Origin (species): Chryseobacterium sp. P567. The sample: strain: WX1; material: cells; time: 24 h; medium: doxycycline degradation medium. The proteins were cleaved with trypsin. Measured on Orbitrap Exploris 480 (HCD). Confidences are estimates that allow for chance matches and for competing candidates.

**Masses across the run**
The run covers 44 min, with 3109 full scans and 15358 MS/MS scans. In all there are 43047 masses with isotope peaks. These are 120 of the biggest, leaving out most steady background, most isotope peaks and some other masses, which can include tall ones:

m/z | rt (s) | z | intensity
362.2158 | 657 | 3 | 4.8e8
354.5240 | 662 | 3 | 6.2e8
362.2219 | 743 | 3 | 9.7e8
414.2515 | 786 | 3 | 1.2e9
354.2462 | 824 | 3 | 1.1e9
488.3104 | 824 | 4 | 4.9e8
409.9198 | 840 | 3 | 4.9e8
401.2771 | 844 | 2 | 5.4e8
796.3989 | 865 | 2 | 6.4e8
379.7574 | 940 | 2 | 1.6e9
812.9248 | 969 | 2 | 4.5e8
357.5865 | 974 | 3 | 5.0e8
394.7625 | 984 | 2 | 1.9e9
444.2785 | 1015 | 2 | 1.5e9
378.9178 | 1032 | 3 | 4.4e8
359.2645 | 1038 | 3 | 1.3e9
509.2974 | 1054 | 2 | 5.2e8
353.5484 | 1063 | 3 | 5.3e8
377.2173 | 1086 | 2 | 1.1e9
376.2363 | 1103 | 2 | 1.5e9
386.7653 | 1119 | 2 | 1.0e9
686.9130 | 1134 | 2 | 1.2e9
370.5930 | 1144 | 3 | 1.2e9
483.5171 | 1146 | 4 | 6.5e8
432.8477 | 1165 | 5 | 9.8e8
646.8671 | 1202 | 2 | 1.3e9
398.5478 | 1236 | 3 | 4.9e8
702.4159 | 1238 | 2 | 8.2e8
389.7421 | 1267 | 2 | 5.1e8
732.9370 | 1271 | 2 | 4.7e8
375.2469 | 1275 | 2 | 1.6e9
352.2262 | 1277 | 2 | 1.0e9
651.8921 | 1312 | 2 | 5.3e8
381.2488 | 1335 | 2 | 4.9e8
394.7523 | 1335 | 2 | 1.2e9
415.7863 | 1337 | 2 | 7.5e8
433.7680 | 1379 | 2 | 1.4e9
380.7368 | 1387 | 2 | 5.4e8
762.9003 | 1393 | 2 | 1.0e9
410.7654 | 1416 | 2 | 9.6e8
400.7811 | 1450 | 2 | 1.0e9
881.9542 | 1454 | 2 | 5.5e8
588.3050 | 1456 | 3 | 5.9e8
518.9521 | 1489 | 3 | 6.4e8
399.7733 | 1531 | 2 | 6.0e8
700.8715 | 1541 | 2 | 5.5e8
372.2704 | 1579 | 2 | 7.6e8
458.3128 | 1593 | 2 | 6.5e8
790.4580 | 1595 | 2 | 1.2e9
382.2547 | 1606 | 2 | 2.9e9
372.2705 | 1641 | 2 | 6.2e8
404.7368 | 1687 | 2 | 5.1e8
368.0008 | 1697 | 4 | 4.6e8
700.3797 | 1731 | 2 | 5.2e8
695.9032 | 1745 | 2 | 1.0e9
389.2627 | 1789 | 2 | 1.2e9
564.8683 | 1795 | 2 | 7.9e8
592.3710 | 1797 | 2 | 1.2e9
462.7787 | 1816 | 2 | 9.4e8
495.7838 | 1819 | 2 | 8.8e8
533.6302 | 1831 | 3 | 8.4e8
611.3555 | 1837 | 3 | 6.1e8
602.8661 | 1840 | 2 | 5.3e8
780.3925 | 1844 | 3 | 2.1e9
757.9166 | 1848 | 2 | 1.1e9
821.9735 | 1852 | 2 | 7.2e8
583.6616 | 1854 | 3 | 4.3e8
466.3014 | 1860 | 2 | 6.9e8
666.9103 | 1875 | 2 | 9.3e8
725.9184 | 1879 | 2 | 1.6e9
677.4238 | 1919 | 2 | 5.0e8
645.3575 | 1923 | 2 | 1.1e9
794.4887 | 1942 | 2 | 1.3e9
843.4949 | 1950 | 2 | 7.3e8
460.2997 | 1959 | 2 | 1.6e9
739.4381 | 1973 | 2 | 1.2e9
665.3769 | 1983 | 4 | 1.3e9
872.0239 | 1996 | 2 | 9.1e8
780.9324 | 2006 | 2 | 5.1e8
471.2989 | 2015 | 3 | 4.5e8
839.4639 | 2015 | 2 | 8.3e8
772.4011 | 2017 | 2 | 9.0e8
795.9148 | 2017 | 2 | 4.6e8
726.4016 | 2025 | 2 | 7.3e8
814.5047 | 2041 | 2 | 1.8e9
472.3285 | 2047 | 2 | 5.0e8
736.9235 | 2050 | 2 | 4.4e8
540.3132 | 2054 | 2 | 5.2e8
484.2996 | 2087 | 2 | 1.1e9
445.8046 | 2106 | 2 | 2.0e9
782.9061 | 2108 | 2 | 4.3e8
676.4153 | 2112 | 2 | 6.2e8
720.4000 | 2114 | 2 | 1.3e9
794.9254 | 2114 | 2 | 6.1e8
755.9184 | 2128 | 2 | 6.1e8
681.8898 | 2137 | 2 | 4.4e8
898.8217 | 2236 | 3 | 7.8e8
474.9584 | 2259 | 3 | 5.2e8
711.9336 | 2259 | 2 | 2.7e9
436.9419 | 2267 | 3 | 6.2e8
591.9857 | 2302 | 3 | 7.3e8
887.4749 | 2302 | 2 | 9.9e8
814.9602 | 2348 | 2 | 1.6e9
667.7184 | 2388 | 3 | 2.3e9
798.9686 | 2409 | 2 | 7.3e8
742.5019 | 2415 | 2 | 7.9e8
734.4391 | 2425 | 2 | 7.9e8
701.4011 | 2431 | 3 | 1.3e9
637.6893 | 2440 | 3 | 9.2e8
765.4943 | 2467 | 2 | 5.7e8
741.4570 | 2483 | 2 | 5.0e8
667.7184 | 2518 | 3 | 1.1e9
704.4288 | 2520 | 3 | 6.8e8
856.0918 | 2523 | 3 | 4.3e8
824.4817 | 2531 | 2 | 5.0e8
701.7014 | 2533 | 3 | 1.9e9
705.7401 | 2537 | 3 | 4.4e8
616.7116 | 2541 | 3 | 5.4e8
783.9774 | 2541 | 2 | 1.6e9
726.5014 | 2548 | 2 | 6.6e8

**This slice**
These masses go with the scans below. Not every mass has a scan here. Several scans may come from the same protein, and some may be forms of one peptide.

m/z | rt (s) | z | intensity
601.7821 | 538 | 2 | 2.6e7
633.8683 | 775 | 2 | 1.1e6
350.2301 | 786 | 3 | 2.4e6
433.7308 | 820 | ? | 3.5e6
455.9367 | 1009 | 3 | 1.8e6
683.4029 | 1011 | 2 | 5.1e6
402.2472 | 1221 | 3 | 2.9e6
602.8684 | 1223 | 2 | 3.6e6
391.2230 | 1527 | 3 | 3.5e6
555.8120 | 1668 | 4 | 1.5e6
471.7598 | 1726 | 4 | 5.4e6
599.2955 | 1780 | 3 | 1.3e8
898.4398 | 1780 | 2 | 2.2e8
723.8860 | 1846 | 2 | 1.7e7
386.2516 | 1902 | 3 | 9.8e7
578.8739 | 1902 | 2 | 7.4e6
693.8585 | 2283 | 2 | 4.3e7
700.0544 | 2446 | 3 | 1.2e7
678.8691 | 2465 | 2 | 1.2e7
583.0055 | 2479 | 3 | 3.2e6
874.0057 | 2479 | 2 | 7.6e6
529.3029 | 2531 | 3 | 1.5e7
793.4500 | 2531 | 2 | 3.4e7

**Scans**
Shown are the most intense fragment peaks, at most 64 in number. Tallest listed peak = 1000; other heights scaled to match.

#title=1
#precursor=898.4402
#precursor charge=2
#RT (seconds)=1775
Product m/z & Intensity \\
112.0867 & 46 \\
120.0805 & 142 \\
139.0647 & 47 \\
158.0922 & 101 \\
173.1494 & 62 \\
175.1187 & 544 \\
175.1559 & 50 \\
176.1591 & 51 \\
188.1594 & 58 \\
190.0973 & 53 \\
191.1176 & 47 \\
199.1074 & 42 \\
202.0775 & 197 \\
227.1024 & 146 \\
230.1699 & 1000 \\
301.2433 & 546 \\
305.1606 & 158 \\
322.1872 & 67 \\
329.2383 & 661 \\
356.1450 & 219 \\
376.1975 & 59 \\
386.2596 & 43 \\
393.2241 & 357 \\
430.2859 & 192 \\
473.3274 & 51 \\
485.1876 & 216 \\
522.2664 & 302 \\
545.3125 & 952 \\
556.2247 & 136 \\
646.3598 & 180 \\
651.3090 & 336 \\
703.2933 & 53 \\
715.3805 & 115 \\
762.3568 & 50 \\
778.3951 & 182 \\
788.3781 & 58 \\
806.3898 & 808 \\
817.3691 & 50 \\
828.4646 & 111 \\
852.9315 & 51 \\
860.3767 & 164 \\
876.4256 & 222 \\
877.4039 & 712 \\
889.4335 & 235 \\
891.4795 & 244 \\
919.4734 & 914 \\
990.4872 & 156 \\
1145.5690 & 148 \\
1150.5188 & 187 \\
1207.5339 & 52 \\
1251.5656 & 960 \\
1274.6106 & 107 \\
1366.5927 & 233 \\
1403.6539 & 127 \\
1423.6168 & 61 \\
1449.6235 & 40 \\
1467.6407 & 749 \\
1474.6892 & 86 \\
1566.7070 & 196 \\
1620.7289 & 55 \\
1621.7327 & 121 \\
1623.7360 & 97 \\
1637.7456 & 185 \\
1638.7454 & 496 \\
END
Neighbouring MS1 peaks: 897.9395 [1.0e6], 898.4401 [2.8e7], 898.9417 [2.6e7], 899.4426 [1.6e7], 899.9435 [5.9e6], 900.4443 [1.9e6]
Interpretation: [TMT6plex]-VTDTC[Carbamidomethyl]IPEEEAFR
Probability: 0.99
Other candidates: n/a
Assigned peaks: 175.1187 = y1; 322.1872 = y2; 393.2241 = y3; 522.2664 = y4; 651.3090 = y5; 877.4039 = y7; 990.4872 = y8; 1150.5188 = y9; 1251.5656 = y10; 1366.5927 = y11; 1467.6407 = y12; 329.2383 = b1; 430.2859 = b2; 545.3125 = b3; 646.3598 = b4; 806.3898 = b5; 919.4734 = b6; 1145.5690 = b8; 1274.6106 = b9; 1403.6539 = b10; 1474.6892 = b11; 158.0922 = y1-NH3; 305.1606 = y2-NH3; 376.1975 = y3-NH3; 860.3767 = y7-NH3; 1449.6235 = y12-H2O; 788.3781 = b5-H2O; 301.2433 = a1; 778.3951 = a5; 891.4795 = a6; 889.4335 = precursor-H2O^2; 199.1074 = internal-PE-CO; 227.1024 = internal-PE; 356.1450 = internal-PEE; 485.1876 = internal-PEEE; 556.2247 = internal-PEEEA; 703.2933 = internal-PEEEAF; 112.0867 = R-NH3 immonium; 120.0805 = F immonium; 230.1699 = intact tag

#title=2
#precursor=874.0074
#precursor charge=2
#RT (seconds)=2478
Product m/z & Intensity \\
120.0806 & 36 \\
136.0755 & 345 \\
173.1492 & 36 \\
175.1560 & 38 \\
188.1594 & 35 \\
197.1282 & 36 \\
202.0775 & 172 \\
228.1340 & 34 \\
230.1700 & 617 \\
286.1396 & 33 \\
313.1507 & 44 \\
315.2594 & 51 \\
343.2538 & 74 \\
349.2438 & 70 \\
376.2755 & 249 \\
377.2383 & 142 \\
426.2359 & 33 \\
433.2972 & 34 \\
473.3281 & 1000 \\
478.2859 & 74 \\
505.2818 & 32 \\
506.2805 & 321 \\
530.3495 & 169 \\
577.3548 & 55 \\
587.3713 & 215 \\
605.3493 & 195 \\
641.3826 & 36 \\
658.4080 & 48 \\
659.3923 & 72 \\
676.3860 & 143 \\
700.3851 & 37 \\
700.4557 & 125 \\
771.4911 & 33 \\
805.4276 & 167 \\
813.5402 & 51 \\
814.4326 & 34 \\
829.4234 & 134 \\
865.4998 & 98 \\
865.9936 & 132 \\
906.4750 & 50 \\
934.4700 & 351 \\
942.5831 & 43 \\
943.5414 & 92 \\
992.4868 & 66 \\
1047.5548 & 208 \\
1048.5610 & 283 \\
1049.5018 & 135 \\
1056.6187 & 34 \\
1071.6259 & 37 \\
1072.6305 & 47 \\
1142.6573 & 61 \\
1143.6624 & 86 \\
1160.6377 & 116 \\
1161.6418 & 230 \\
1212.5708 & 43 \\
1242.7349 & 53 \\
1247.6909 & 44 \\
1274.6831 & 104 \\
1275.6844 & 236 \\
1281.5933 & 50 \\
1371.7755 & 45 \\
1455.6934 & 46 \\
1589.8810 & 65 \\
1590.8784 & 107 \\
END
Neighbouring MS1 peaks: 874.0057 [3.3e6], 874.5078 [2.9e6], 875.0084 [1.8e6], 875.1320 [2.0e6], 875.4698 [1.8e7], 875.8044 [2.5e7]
Interpretation: [TMT6plex]-FEVAEEILNPK[TMT6plex]
Probability: 0.99
Other candidates: n/a
Assigned peaks: 376.2755 = y1; 473.3281 = y2; 587.3713 = y3; 700.4557 = y4; 813.5402 = y5; 942.5831 = y6; 1071.6259 = y7; 1142.6573 = y8; 377.2383 = b1; 506.2805 = b2; 605.3493 = b3; 676.3860 = b4; 805.4276 = b5; 934.4700 = b6; 1047.5548 = b7; 1160.6377 = b8; 1274.6831 = b9; 349.2438 = a1; 478.2859 = a2; 577.3548 = a3; 906.4750 = a6; 865.4998 = precursor-NH3^2; 228.1340 = internal-LN; 120.0806 = F immonium; 230.1700 = intact tag; 865.9936 = precursor-NH3^2 13C; 1072.6305 = y7 13C; 1143.6624 = y8 13C

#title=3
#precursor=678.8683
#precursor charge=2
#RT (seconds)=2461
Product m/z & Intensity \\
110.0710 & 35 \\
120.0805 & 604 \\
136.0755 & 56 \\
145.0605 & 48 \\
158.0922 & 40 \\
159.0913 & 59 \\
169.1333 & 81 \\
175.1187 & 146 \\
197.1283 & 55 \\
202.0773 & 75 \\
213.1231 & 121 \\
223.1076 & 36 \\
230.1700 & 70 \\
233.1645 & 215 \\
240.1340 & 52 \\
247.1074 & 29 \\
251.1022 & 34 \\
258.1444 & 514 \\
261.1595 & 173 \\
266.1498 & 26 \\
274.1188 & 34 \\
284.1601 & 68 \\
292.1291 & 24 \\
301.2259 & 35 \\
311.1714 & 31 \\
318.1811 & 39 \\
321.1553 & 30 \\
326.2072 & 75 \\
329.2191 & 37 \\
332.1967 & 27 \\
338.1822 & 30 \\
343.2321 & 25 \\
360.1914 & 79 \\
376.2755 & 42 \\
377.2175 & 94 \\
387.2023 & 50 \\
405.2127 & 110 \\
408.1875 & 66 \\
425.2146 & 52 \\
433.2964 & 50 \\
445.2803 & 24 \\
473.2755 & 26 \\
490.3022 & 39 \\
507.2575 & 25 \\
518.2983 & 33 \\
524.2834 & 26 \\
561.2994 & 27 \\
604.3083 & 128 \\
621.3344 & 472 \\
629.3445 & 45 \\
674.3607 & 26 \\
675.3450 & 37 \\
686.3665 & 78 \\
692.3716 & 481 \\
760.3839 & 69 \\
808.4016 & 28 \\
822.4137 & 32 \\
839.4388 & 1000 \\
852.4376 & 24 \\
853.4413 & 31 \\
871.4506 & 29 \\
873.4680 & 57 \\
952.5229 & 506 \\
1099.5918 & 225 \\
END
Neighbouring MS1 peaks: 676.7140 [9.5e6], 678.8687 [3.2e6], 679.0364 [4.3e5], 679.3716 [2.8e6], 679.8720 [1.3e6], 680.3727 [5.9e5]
Interpretation: SGLFLFAPVSYR
Probability: 0.99
Other candidates: n/a
Assigned peaks: 175.1187 = y1; 338.1822 = y2; 425.2146 = y3; 524.2834 = y4; 621.3344 = y5; 692.3716 = y6; 839.4388 = y7; 952.5229 = y8; 1099.5918 = y9; 145.0605 = b2; 258.1444 = b3; 405.2127 = b4; 518.2983 = b5; 158.0922 = y1-NH3; 321.1553 = y2-NH3; 408.1875 = y3-NH3; 507.2575 = y4-NH3; 604.3083 = y5-NH3; 674.3607 = y6-H2O; 675.3450 = y6-NH3; 822.4137 = y7-NH3; 240.1340 = b3-H2O; 387.2023 = b4-H2O; 377.2175 = a4; 490.3022 = a5; 169.1333 = internal-PV-CO; 197.1283 = internal-PV; 223.1076 = internal-SY-CO; 233.1645 = internal-LF-CO; 251.1022 = internal-SY; 261.1595 = internal-LF; 266.1498 = internal-PVS-H2O; 284.1601 = internal-PVS; 318.1811 = internal-GLF; 332.1967 = internal-LFA; 120.0805 = F immonium; 136.0755 = Y immonium

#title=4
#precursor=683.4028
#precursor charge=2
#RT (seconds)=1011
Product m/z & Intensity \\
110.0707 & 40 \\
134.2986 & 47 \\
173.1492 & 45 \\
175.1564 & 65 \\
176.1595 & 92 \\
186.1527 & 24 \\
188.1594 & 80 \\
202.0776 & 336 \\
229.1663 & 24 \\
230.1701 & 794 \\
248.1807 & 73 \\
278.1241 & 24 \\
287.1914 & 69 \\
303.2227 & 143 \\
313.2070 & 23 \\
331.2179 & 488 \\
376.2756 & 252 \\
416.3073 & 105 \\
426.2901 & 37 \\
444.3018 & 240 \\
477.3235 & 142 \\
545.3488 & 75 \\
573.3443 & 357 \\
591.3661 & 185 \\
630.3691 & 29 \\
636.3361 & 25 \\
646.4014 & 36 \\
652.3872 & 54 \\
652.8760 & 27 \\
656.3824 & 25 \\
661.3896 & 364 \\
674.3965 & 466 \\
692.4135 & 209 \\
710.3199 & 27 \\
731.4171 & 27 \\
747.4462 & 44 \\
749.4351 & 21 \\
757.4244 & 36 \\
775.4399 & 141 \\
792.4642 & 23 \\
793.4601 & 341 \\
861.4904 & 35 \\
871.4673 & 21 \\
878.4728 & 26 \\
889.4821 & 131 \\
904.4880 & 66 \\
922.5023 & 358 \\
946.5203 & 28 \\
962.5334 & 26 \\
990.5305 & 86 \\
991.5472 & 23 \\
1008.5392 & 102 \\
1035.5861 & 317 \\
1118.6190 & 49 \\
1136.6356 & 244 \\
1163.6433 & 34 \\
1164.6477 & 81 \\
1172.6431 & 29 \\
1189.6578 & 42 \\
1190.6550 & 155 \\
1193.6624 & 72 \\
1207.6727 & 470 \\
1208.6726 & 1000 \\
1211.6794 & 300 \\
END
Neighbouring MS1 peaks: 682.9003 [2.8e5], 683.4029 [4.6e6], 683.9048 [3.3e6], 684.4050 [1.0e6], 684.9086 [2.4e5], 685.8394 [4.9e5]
Interpretation: [TMT6plex]-TIETTNTK[TMT6plex]
Probability: 0.99
Other candidates: n/a
Assigned peaks: 376.2756 = y1; 477.3235 = y2; 591.3661 = y3; 692.4135 = y4; 793.4601 = y5; 922.5023 = y6; 1035.5861 = y7; 331.2179 = b1; 444.3018 = b2; 573.3443 = b3; 674.3965 = b4; 775.4399 = b5; 889.4821 = b6; 990.5305 = b7; 904.4880 = y6-H2O; 426.2901 = b2-H2O; 656.3824 = b4-H2O; 757.4244 = b5-H2O; 871.4673 = b6-H2O; 303.2227 = a1; 416.3073 = a2; 545.3488 = a3; 646.4014 = a4; 747.4462 = a5; 861.4904 = a6; 962.5334 = a7; 230.1701 = intact tag

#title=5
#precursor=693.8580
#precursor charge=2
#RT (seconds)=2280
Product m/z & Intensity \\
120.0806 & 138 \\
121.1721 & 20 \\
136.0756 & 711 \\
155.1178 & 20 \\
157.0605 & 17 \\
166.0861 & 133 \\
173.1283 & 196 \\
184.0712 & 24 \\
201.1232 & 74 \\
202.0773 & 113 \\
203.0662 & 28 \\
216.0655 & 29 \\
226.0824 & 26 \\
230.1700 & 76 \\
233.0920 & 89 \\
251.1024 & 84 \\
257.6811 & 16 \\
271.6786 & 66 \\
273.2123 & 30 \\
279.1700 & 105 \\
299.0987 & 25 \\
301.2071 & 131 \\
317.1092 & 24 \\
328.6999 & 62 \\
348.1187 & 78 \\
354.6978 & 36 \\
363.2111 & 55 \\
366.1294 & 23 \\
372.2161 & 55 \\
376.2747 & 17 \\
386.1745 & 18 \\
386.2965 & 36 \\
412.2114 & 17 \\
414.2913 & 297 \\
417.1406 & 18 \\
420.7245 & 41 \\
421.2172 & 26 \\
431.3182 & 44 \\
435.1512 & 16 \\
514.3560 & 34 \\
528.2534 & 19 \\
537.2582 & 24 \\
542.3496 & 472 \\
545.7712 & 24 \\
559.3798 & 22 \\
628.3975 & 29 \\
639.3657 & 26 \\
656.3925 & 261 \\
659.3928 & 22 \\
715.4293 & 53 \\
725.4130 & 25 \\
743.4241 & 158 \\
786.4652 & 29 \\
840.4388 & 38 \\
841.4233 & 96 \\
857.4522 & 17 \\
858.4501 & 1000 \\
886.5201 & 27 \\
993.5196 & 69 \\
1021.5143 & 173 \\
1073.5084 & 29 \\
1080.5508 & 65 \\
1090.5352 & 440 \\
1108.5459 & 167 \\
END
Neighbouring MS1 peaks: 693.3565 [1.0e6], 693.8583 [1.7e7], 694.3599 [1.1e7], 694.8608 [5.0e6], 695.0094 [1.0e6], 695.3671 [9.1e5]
Interpretation: [TMT6plex]-ALQNSDYSLF
Probability: 0.99
Other candidates: n/a
Assigned peaks: 166.0861 = y1; 279.1700 = y2; 301.2071 = b1; 414.2913 = b2; 542.3496 = b3; 656.3925 = b4; 743.4241 = b5; 858.4501 = b6; 1021.5143 = b7; 1108.5459 = b8; 639.3657 = b4-NH3; 725.4130 = b5-H2O; 840.4388 = b6-H2O; 841.4233 = b6-NH3; 1090.5352 = b8-H2O; 273.2123 = a1; 386.2965 = a2; 514.3560 = a3; 628.3975 = a4; 715.4293 = a5; 993.5196 = a7; 1080.5508 = a8; 173.1283 = internal-SL-CO; 201.1232 = internal-SL; 203.0662 = internal-SD; 233.0920 = internal-YS-H2O; 251.1024 = internal-YS; 299.0987 = internal-NSD-H2O; 317.1092 = internal-NSD; 348.1187 = internal-SDY-H2O; 366.1294 = internal-SDY; 120.0806 = F immonium; 136.0756 = Y immonium; 230.1700 = intact tag

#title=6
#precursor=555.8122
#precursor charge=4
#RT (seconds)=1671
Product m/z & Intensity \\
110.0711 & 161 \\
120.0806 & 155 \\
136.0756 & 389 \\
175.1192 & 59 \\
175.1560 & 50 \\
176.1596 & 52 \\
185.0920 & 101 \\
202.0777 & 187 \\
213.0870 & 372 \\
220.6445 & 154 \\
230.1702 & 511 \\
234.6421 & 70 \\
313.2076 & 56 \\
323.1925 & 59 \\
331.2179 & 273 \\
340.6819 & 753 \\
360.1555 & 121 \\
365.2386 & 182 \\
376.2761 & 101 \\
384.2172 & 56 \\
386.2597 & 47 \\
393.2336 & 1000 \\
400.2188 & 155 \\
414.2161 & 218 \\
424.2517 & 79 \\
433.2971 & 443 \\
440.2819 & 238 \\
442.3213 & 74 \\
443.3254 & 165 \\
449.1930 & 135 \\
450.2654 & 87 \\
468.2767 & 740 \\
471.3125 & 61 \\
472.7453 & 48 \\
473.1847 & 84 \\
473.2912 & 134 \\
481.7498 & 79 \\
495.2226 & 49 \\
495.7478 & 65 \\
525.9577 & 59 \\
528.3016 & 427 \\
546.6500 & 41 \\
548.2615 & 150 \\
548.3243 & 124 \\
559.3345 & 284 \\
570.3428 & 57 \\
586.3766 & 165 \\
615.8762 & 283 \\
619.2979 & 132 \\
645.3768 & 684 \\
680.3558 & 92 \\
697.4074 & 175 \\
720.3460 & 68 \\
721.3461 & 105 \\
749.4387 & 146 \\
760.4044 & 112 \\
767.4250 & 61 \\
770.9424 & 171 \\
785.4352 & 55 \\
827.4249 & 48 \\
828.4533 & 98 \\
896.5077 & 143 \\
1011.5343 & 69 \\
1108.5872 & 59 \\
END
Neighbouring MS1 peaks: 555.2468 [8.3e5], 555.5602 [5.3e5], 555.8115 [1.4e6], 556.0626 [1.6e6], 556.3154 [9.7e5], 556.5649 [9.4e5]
Interpretation: [TMT6plex]-THPDFYLK[TMT6plex]DPDGK[TMT6plex]
Probability: 0.99
Other candidates: n/a
Assigned peaks: 376.2761 = y1; 433.2971 = y2; 548.3243 = y3; 645.3768 = y4; 323.1925 = y4^2; 760.4044 = y5; 559.3345 = y6^2; 615.8762 = y7^2; 697.4074 = y8^2; 770.9424 = y9^2; 828.4533 = y10^2; 331.2179 = b1; 468.2767 = b2; 234.6421 = b2^2; 680.3558 = b4; 340.6819 = b4^2; 827.4249 = b5; 414.2161 = b5^2; 495.7478 = b6^2; 525.9577 = b9^3; 450.2654 = b2-H2O; 440.2819 = a2; 185.0920 = internal-PD-CO; 213.0870 = internal-PD; 360.1555 = internal-PDF; 473.2912 = internal-K[TMT6plex]D; 570.3428 = internal-K[TMT6plex]DP; 586.3766 = internal-LK[TMT6plex]D; 749.4387 = internal-YLK[TMT6plex]D; 110.0711 = H immonium; 120.0806 = F immonium; 136.0756 = Y immonium; 230.1702 = intact tag

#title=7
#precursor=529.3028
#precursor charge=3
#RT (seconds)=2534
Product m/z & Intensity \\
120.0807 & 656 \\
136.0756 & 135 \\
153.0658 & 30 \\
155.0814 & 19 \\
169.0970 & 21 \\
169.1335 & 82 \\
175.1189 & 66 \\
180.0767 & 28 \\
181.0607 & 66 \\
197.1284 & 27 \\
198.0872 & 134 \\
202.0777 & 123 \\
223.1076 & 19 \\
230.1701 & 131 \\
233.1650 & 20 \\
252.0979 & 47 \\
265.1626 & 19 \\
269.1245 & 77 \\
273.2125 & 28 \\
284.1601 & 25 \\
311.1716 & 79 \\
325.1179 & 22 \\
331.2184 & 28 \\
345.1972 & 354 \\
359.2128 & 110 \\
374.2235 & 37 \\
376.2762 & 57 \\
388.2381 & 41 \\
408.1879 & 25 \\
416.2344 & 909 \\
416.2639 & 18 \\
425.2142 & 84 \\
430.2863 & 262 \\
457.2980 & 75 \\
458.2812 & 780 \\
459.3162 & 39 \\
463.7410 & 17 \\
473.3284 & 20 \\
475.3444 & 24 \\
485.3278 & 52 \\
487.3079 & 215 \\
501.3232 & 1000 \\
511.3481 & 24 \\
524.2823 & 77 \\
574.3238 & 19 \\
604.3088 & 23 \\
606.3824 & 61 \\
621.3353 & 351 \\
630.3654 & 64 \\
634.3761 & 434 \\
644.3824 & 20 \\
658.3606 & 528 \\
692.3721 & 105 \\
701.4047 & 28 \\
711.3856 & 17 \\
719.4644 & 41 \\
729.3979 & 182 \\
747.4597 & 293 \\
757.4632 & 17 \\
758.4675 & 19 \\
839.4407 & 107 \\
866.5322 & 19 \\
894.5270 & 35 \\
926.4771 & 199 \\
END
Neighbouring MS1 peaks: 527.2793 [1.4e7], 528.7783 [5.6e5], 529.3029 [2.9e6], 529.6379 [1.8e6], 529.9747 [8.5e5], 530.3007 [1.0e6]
Compared with scan 3, this peptide measures about 229.16 Da heavier. The peaks in common include that scan's y1, y3, y4, y5, y6 and y7. Shifted by that mass: that scan's b2 to 374.2235, b3 to 487.3079, b4 to 634.3761, b5 to 747.4597.
Interpretation: [TMT6plex]-SGLFLFAPVSYR
Probability: 0.99
Other candidates: n/a
Assigned peaks: 175.1189 = y1; 425.2142 = y3; 524.2823 = y4; 621.3353 = y5; 311.1716 = y5^2; 692.3721 = y6; 839.4407 = y7; 374.2235 = b2; 487.3079 = b3; 634.3761 = b4; 747.4597 = b5; 894.5270 = b6; 408.1879 = y3-NH3; 604.3088 = y5-NH3; 459.3162 = a3; 606.3824 = a4; 719.4644 = a5; 866.5322 = a6; 284.1601 = internal-PVS; 120.0807 = F immonium; 136.0756 = Y immonium; 230.1701 = intact tag

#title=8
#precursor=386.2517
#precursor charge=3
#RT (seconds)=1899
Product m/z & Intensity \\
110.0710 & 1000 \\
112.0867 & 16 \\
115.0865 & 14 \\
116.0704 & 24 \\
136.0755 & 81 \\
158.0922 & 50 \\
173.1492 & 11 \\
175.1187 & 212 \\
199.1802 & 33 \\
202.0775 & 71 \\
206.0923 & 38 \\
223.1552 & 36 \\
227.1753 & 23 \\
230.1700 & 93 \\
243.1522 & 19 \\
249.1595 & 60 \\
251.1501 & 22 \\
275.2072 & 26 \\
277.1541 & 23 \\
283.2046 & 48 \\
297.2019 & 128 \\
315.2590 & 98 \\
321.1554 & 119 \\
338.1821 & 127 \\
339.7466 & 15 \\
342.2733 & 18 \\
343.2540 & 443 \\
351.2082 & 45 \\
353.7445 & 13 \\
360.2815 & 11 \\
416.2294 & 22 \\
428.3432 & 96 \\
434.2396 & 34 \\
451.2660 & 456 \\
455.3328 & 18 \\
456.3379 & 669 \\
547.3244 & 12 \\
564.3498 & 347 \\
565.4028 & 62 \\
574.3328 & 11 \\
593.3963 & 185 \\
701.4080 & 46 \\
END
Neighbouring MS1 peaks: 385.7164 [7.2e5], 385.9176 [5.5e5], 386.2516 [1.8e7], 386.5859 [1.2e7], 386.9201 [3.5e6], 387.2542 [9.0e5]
Interpretation: [TMT6plex]-LIHILYR
Probability: 0.99
Other candidates: n/a
Assigned peaks: 175.1187 = y1; 338.1821 = y2; 451.2660 = y3; 564.3498 = y4; 701.4080 = y5; 351.2082 = y5^2; 343.2540 = b1; 456.3379 = b2; 593.3963 = b3; 297.2019 = b3^2; 353.7445 = b4^2; 158.0922 = y1-NH3; 321.1554 = y2-NH3; 434.2396 = y3-NH3; 547.3244 = y4-NH3; 315.2590 = a1; 428.3432 = a2; 565.4028 = a3; 199.1802 = internal-IL-CO; 223.1552 = internal-IH-CO; 227.1753 = internal-IL; 249.1595 = internal-LY-CO; 251.1501 = internal-IH; 277.1541 = internal-LY; 110.0710 = H immonium; 112.0867 = R-NH3 immonium; 136.0755 = Y immonium; 230.1700 = intact tag

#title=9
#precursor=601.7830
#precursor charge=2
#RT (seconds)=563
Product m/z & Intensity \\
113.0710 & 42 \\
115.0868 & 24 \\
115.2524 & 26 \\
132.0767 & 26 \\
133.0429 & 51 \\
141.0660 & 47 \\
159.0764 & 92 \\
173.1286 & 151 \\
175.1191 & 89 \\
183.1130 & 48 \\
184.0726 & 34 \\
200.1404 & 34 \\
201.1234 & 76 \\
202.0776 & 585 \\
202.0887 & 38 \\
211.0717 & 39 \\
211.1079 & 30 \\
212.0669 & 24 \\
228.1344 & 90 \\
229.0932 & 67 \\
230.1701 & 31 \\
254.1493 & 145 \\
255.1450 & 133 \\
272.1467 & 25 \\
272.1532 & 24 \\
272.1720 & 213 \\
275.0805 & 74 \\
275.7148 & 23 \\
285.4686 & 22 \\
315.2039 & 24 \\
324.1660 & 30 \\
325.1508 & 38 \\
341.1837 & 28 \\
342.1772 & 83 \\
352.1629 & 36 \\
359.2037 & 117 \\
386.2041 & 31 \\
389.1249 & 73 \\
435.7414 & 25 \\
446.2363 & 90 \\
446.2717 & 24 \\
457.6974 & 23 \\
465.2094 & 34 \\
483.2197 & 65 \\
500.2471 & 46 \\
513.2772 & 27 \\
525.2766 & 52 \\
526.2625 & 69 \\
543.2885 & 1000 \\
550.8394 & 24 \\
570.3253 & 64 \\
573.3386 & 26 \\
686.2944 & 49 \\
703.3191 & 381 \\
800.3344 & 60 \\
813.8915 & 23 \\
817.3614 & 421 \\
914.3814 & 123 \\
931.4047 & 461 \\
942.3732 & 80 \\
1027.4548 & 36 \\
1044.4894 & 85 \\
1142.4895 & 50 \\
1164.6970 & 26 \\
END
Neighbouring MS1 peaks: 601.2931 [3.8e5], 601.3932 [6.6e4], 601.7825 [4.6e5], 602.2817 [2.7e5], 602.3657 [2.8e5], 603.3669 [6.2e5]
Interpretation: ASLNNC[Carbamidomethyl]PSSPR
Probability: 0.99
Other candidates: n/a
Assigned peaks: 175.1191 = y1; 272.1720 = y2; 359.2037 = y3; 446.2363 = y4; 543.2885 = y5; 272.1467 = y5^2; 703.3191 = y6; 352.1629 = y6^2; 817.3614 = y7; 1044.4894 = y9; 159.0764 = b2; 386.2041 = b4; 500.2471 = b5; 255.1450 = y2-NH3; 342.1772 = y3-NH3; 525.2766 = y5-H2O; 526.2625 = y5-NH3; 686.2944 = y6-NH3; 800.3344 = y7-NH3; 457.6974 = y8-NH3^2; 1027.4548 = y9-NH3; 141.0660 = b2-H2O; 254.1493 = b3-H2O; 483.2197 = b5-NH3; 173.1286 = internal-SL-CO; 183.1130 = internal-SL-H2O; 200.1404 = internal-LN-CO; 201.1234 = internal-SL; 228.1344 = internal-LN; 229.0932 = internal-NN; 275.0805 = internal-NC[Carbamidomethyl]; 389.1249 = internal-NNC[Carbamidomethyl]; 133.0429 = C(cam) immonium

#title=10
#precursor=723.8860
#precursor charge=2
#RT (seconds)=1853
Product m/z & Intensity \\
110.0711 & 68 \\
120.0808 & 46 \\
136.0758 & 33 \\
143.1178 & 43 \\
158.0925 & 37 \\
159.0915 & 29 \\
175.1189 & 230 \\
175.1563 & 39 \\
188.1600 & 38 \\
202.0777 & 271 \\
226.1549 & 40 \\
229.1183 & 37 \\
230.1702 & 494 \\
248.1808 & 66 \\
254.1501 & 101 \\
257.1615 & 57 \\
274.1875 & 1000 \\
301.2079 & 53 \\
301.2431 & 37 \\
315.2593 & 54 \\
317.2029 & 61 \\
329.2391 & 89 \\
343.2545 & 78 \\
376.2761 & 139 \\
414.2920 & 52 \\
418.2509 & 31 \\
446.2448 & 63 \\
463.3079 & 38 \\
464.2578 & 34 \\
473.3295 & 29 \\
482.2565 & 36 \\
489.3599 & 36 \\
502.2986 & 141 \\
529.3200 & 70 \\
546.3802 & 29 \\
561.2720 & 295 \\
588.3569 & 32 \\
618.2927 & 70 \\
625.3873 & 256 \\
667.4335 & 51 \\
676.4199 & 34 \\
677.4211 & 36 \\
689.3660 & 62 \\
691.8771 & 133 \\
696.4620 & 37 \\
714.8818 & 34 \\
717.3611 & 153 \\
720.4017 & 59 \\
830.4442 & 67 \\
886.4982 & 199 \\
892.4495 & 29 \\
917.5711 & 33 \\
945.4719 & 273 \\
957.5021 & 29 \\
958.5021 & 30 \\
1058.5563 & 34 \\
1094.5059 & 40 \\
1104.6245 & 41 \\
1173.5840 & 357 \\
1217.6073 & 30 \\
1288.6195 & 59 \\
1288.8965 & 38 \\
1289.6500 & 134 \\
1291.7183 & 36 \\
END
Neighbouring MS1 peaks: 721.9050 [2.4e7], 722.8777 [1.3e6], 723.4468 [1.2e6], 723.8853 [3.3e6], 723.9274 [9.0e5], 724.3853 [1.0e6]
Interpretation: [TMT6plex]-SEN[Deamidated]GVLDLDVR
Probability: 0.99
Other candidates: n/a
Assigned peaks: 175.1189 = y1; 274.1875 = y2; 502.2986 = y4; 886.4982 = y8; 317.2029 = b1; 446.2448 = b2; 561.2720 = b3; 618.2927 = b4; 717.3611 = b5; 830.4442 = b6; 945.4719 = b7; 1058.5563 = b8; 1173.5840 = b9; 158.0925 = y1-NH3; 257.1615 = y2-NH3; 418.2509 = a2; 689.3660 = a5; 714.8818 = precursor-H2O^2; 229.1183 = internal-LD; 230.1702 = intact tag

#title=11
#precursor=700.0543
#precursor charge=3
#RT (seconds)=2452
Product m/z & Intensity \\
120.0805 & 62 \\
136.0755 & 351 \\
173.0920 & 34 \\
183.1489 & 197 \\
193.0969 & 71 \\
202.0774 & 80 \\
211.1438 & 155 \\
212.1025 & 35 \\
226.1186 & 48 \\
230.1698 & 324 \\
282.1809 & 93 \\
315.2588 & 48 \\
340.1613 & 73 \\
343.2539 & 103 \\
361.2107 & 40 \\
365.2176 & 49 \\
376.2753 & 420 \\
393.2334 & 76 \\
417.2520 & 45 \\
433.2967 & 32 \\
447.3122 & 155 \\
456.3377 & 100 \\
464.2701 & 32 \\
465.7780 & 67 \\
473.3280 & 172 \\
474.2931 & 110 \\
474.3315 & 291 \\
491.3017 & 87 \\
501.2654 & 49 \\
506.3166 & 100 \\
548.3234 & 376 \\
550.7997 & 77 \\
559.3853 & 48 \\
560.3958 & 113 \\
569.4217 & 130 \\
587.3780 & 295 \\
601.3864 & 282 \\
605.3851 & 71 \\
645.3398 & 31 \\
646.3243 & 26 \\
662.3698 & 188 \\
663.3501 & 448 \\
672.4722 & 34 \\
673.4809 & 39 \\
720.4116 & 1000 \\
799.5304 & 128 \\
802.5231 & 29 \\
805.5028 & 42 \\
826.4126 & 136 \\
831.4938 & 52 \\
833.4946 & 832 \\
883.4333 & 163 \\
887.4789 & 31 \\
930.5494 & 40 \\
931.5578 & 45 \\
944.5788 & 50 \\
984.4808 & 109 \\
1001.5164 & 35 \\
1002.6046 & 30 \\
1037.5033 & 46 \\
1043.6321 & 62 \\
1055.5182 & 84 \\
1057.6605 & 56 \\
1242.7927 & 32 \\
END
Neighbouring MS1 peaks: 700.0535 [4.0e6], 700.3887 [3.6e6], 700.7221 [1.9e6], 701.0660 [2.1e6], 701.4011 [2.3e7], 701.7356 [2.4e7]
Interpretation: [TMT6plex]-YIVDIPIATGYN[Deamidated]GDK[TMT6plex]
Probability: 0.99
Other candidates: n/a
Assigned peaks: 376.2753 = y1; 491.3017 = y2; 548.3234 = y3; 663.3501 = y4; 826.4126 = y5; 883.4333 = y6; 984.4808 = y7; 1055.5182 = y8; 393.2334 = b1; 506.3166 = b2; 605.3851 = b3; 720.4116 = b4; 833.4946 = b5; 930.5494 = b6; 1043.6321 = b7; 645.3398 = y4-H2O; 646.3243 = y4-NH3; 1037.5033 = y8-H2O; 587.3780 = b3-H2O; 805.5028 = a5; 173.0920 = internal-AT; 183.1489 = internal-IP-CO; 211.1438 = internal-IP; 282.1809 = internal-PIA; 136.0755 = Y immonium; 230.1698 = intact tag; 931.5578 = b6 13C

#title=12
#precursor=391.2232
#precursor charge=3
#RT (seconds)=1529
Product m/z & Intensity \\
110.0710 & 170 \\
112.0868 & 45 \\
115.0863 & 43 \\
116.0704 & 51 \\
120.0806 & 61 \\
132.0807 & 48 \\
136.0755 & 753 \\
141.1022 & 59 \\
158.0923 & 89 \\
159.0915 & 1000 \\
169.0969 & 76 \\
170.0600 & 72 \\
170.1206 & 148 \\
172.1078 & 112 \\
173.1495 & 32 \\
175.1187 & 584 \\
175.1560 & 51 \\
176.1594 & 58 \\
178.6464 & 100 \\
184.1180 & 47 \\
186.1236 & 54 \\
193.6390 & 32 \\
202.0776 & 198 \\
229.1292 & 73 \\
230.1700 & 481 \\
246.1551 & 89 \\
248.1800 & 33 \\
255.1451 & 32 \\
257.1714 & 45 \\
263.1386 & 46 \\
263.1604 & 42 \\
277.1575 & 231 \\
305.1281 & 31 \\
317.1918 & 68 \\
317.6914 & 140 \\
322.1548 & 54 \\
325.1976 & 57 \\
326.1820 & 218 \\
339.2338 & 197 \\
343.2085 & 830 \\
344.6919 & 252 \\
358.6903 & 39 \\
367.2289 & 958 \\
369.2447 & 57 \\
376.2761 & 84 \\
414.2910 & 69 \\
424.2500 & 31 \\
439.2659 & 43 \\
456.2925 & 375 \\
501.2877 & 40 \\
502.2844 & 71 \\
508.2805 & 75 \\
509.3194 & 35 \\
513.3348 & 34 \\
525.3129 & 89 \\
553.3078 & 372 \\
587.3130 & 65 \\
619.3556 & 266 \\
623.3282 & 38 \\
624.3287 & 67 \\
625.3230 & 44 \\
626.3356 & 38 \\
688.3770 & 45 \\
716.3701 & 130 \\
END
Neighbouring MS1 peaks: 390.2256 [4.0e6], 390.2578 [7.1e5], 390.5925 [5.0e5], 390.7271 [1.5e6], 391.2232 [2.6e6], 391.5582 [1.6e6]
Interpretation: [TMT6plex]-HWYLPAR
Probability: 0.99
Other candidates: n/a
Assigned peaks: 175.1187 = y1; 246.1551 = y2; 343.2085 = y3; 172.1078 = y3^2; 456.2925 = y4; 619.3556 = y5; 367.2289 = b1; 184.1180 = b1^2; 553.3078 = b2; 277.1575 = b2^2; 716.3701 = b3; 358.6903 = b3^2; 158.0923 = y1-NH3; 229.1292 = y2-NH3; 325.1976 = y3-H2O; 326.1820 = y3-NH3; 439.2659 = y4-NH3; 339.2338 = a1; 525.3129 = a2; 688.3770 = a3; 141.1022 = internal-PA-CO; 169.0969 = internal-PA; 110.0710 = H immonium; 112.0868 = R-NH3 immonium; 136.0755 = Y immonium; 159.0915 = W immonium; 230.1700 = intact tag

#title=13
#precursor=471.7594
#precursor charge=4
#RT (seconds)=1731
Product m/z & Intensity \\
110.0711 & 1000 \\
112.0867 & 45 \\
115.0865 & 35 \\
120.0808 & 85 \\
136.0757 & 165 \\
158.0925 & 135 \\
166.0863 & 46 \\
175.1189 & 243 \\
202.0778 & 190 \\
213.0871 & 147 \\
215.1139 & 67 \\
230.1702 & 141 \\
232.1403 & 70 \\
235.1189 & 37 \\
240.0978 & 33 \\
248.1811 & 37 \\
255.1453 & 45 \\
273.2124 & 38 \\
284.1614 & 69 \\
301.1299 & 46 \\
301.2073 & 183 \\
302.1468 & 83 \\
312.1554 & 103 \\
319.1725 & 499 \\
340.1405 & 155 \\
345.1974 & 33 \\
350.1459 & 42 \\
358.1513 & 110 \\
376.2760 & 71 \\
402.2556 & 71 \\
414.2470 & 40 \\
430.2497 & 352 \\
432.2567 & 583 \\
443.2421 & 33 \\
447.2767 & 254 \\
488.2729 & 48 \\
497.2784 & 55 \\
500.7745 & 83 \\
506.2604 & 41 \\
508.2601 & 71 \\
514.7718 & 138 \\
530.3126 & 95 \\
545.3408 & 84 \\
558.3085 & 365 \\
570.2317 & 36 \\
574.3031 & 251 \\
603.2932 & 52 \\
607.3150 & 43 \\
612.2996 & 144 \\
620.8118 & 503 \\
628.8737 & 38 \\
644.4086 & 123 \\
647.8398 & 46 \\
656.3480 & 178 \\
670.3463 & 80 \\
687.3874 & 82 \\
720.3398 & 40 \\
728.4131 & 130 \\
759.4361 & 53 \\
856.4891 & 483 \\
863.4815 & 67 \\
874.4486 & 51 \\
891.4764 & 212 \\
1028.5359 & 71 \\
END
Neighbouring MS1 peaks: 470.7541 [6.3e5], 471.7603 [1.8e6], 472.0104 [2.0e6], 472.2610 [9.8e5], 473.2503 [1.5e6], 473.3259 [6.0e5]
Interpretation: [TMT6plex]-AEQLGYHPDVILSGR
Probability: 0.99
Other candidates: n/a
Assigned peaks: 175.1189 = y1; 232.1403 = y2; 319.1725 = y3; 432.2567 = y4; 545.3408 = y5; 644.4086 = y6; 759.4361 = y7; 856.4891 = y8; 497.2784 = y9^2; 607.3150 = y11^2; 301.2073 = b1; 430.2497 = b2; 558.3085 = b3; 728.4131 = b5; 891.4764 = b6; 1028.5359 = b7; 514.7718 = b7^2; 620.8118 = b9^2; 670.3463 = b10^2; 158.0925 = y1-NH3; 215.1139 = y2-NH3; 302.1468 = y3-NH3; 414.2470 = y4-H2O; 488.2729 = y9-H2O^2; 874.4486 = b6-NH3; 506.2604 = b7-NH3^2; 612.2996 = b9-NH3^2; 273.2124 = a1; 402.2556 = a2; 530.3126 = a3; 863.4815 = a6; 213.0871 = internal-PD; 235.1189 = internal-HP; 301.1299 = internal-YH; 312.1554 = internal-PDV; 350.1459 = internal-HPD; 358.1513 = internal-GYH; 110.0711 = H immonium; 112.0867 = R-NH3 immonium; 136.0757 = Y immonium; 230.1702 = intact tag

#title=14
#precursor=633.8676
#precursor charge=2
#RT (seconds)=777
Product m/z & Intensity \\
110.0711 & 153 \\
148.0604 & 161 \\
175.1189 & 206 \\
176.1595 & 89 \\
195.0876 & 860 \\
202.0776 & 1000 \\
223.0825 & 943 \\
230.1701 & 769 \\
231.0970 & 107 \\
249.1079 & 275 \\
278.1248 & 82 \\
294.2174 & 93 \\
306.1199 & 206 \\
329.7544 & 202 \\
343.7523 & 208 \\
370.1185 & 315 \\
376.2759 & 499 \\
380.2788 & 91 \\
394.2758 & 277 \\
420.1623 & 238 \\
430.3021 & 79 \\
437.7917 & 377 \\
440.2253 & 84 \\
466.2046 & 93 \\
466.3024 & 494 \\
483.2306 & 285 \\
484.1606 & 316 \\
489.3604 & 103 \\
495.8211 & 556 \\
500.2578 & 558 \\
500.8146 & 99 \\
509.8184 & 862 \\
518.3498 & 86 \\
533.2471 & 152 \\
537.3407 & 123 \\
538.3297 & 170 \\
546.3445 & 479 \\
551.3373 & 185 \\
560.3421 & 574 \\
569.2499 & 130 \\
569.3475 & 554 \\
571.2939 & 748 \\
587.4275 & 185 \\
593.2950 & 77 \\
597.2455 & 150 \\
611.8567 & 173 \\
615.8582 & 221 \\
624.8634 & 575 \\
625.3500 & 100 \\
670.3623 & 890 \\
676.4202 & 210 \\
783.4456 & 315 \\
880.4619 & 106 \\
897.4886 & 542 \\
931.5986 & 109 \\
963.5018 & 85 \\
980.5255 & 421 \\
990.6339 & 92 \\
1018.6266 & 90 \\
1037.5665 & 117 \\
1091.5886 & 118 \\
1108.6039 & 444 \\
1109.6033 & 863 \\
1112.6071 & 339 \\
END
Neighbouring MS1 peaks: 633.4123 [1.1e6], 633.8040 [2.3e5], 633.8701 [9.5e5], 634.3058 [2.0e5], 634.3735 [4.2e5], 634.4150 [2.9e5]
Interpretation: [TMT6plex]-K[TMT6plex]VTSGSTE
Probability: 0.98
Other candidates: n/a
Assigned peaks: 148.0604 = y1; 249.1079 = y2; 587.4275 = b1; 437.7917 = b4^2; 931.5986 = b5; 466.3024 = b5^2; 1018.6266 = b6; 509.8184 = b6^2; 560.3421 = b7^2; 231.0970 = y2-H2O; 500.8146 = b6-H2O^2; 551.3373 = b7-H2O^2; 990.6339 = a6; 624.8634 = precursor-H2O^2; 625.3500 = precursor-NH3^2; 230.1701 = intact tag

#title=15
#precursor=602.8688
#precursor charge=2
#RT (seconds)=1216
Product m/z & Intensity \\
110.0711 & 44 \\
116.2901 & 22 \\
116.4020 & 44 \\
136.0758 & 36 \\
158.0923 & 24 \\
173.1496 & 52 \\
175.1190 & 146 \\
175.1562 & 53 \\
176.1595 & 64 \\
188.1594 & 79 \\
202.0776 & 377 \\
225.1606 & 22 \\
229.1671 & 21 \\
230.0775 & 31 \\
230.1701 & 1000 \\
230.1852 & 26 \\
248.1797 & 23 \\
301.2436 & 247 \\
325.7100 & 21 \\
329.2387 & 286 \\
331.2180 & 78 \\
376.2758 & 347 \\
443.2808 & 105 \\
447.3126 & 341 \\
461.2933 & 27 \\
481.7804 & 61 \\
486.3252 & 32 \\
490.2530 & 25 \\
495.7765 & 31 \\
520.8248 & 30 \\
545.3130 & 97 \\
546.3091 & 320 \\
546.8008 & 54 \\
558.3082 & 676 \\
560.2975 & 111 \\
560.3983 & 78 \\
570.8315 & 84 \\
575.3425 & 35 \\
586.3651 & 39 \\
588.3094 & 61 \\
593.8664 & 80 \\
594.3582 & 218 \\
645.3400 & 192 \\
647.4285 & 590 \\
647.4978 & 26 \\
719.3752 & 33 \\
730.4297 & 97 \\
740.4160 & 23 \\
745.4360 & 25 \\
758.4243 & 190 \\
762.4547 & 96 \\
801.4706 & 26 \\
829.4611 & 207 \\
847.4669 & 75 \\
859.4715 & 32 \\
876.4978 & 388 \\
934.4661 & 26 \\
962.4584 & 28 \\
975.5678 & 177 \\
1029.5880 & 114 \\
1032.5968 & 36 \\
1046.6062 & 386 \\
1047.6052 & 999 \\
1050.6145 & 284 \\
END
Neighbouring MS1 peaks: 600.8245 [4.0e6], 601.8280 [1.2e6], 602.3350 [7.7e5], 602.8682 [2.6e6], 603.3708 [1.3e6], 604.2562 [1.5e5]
Interpretation: [TMT6plex]-VNDSIAK[TMT6plex]
Probability: 0.95
Other candidates: n/a
Assigned peaks: 376.2758 = y1; 447.3126 = y2; 560.3983 = y3; 647.4285 = y4; 762.4547 = y5; 876.4978 = y6; 329.2387 = b1; 443.2808 = b2; 558.3082 = b3; 645.3400 = b4; 758.4243 = b5; 829.4611 = b6; 745.4360 = y5-NH3; 859.4715 = y6-NH3; 740.4160 = b5-H2O; 301.2436 = a1; 730.4297 = a5; 801.4706 = a6; 593.8664 = precursor-H2O^2; 594.3582 = precursor-NH3^2; 230.0775 = internal-ND; 230.1701 = intact tag

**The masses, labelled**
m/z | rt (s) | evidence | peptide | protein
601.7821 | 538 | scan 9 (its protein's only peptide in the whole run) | ASLNNC[Carbamidomethyl]PSSPR | rplV (rests on one peptide)
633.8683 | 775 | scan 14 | [TMT6plex]-K[TMT6plex]VTSGSTE | Nucleotide sugar dehydrogenase (A0A411DJQ3)
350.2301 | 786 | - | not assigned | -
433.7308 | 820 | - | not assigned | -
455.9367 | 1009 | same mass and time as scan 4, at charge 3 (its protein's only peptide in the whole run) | [TMT6plex]-TIETTNTK[TMT6plex] | ATP-binding cassette domain-containing protein (A0A411DP97) (rests on one peptide)
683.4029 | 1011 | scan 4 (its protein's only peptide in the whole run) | [TMT6plex]-TIETTNTK[TMT6plex] | ATP-binding cassette domain-containing protein (A0A411DP97) (rests on one peptide)
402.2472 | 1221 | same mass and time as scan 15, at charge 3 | [TMT6plex]-VNDSIAK[TMT6plex] | Nucleotide sugar dehydrogenase (A0A411DJQ3)
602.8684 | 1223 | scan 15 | [TMT6plex]-VNDSIAK[TMT6plex] | Nucleotide sugar dehydrogenase (A0A411DJQ3)
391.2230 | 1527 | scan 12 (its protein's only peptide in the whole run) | [TMT6plex]-HWYLPAR | AraC family transcriptional regulator (A0AAD0YZV8) (rests on one peptide)
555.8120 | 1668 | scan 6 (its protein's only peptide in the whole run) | [TMT6plex]-THPDFYLK[TMT6plex]DPDGK[TMT6plex] | Alpha-glucosidase C-terminal domain-containing protein (A0ABM8K502) (rests on one peptide)
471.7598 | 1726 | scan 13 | [TMT6plex]-AEQLGYHPDVILSGR | Nucleotide sugar dehydrogenase (A0A411DJQ3)
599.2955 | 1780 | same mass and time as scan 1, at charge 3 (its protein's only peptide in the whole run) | [TMT6plex]-VTDTC[Carbamidomethyl]IPEEEAFR | Deoxyhypusine synthase (A0A411DKD4) (rests on one peptide)
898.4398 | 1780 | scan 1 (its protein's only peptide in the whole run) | [TMT6plex]-VTDTC[Carbamidomethyl]IPEEEAFR | Deoxyhypusine synthase (A0A411DKD4) (rests on one peptide)
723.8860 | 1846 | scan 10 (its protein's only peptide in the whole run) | [TMT6plex]-SEN[Deamidated]GVLDLDVR | Organic hydroperoxide resistance protein (A0A411DLW9) (rests on one peptide)
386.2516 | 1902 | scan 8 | [TMT6plex]-LIHILYR | GNAT family N-acetyltransferase (A0A411DMJ9)
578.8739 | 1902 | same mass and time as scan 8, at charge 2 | [TMT6plex]-LIHILYR | GNAT family N-acetyltransferase (A0A411DMJ9)
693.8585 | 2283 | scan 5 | [TMT6plex]-ALQNSDYSLF | GNAT family N-acetyltransferase (A0A411DMJ9)
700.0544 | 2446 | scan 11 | [TMT6plex]-YIVDIPIATGYN[Deamidated]GDK[TMT6plex] | T9SS type A sorting domain-containing protein (A0A411DPX4)
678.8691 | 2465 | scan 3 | SGLFLFAPVSYR | GNAT family N-acetyltransferase (A0A411DMJ9)
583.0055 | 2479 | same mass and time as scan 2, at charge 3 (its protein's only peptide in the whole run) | [TMT6plex]-FEVAEEILNPK[TMT6plex] | Transcriptional regulator (A0A411DT96) (rests on one peptide)
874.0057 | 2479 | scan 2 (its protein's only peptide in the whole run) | [TMT6plex]-FEVAEEILNPK[TMT6plex] | Transcriptional regulator (A0A411DT96) (rests on one peptide)
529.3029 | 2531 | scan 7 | [TMT6plex]-SGLFLFAPVSYR | GNAT family N-acetyltransferase (A0A411DMJ9)
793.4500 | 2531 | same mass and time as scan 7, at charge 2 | [TMT6plex]-SGLFLFAPVSYR | GNAT family N-acetyltransferase (A0A411DMJ9)

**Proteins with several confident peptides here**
- Scans 3, 5, 7 and 8: 3 peptides of GNAT family N-acetyltransferase (EU348_10545, A0A411DMJ9, Chryseobacterium indologenes). These scans cover residues 50-59, 67-78 and 528-534 of its 802 residues.
- Scans 13, 14 and 15: 3 peptides of Nucleotide sugar dehydrogenase (EU348_05100, A0A411DJQ3, Chryseobacterium indologenes). These scans cover residues 178-185, 281-295 and 297-303 of its 431 residues.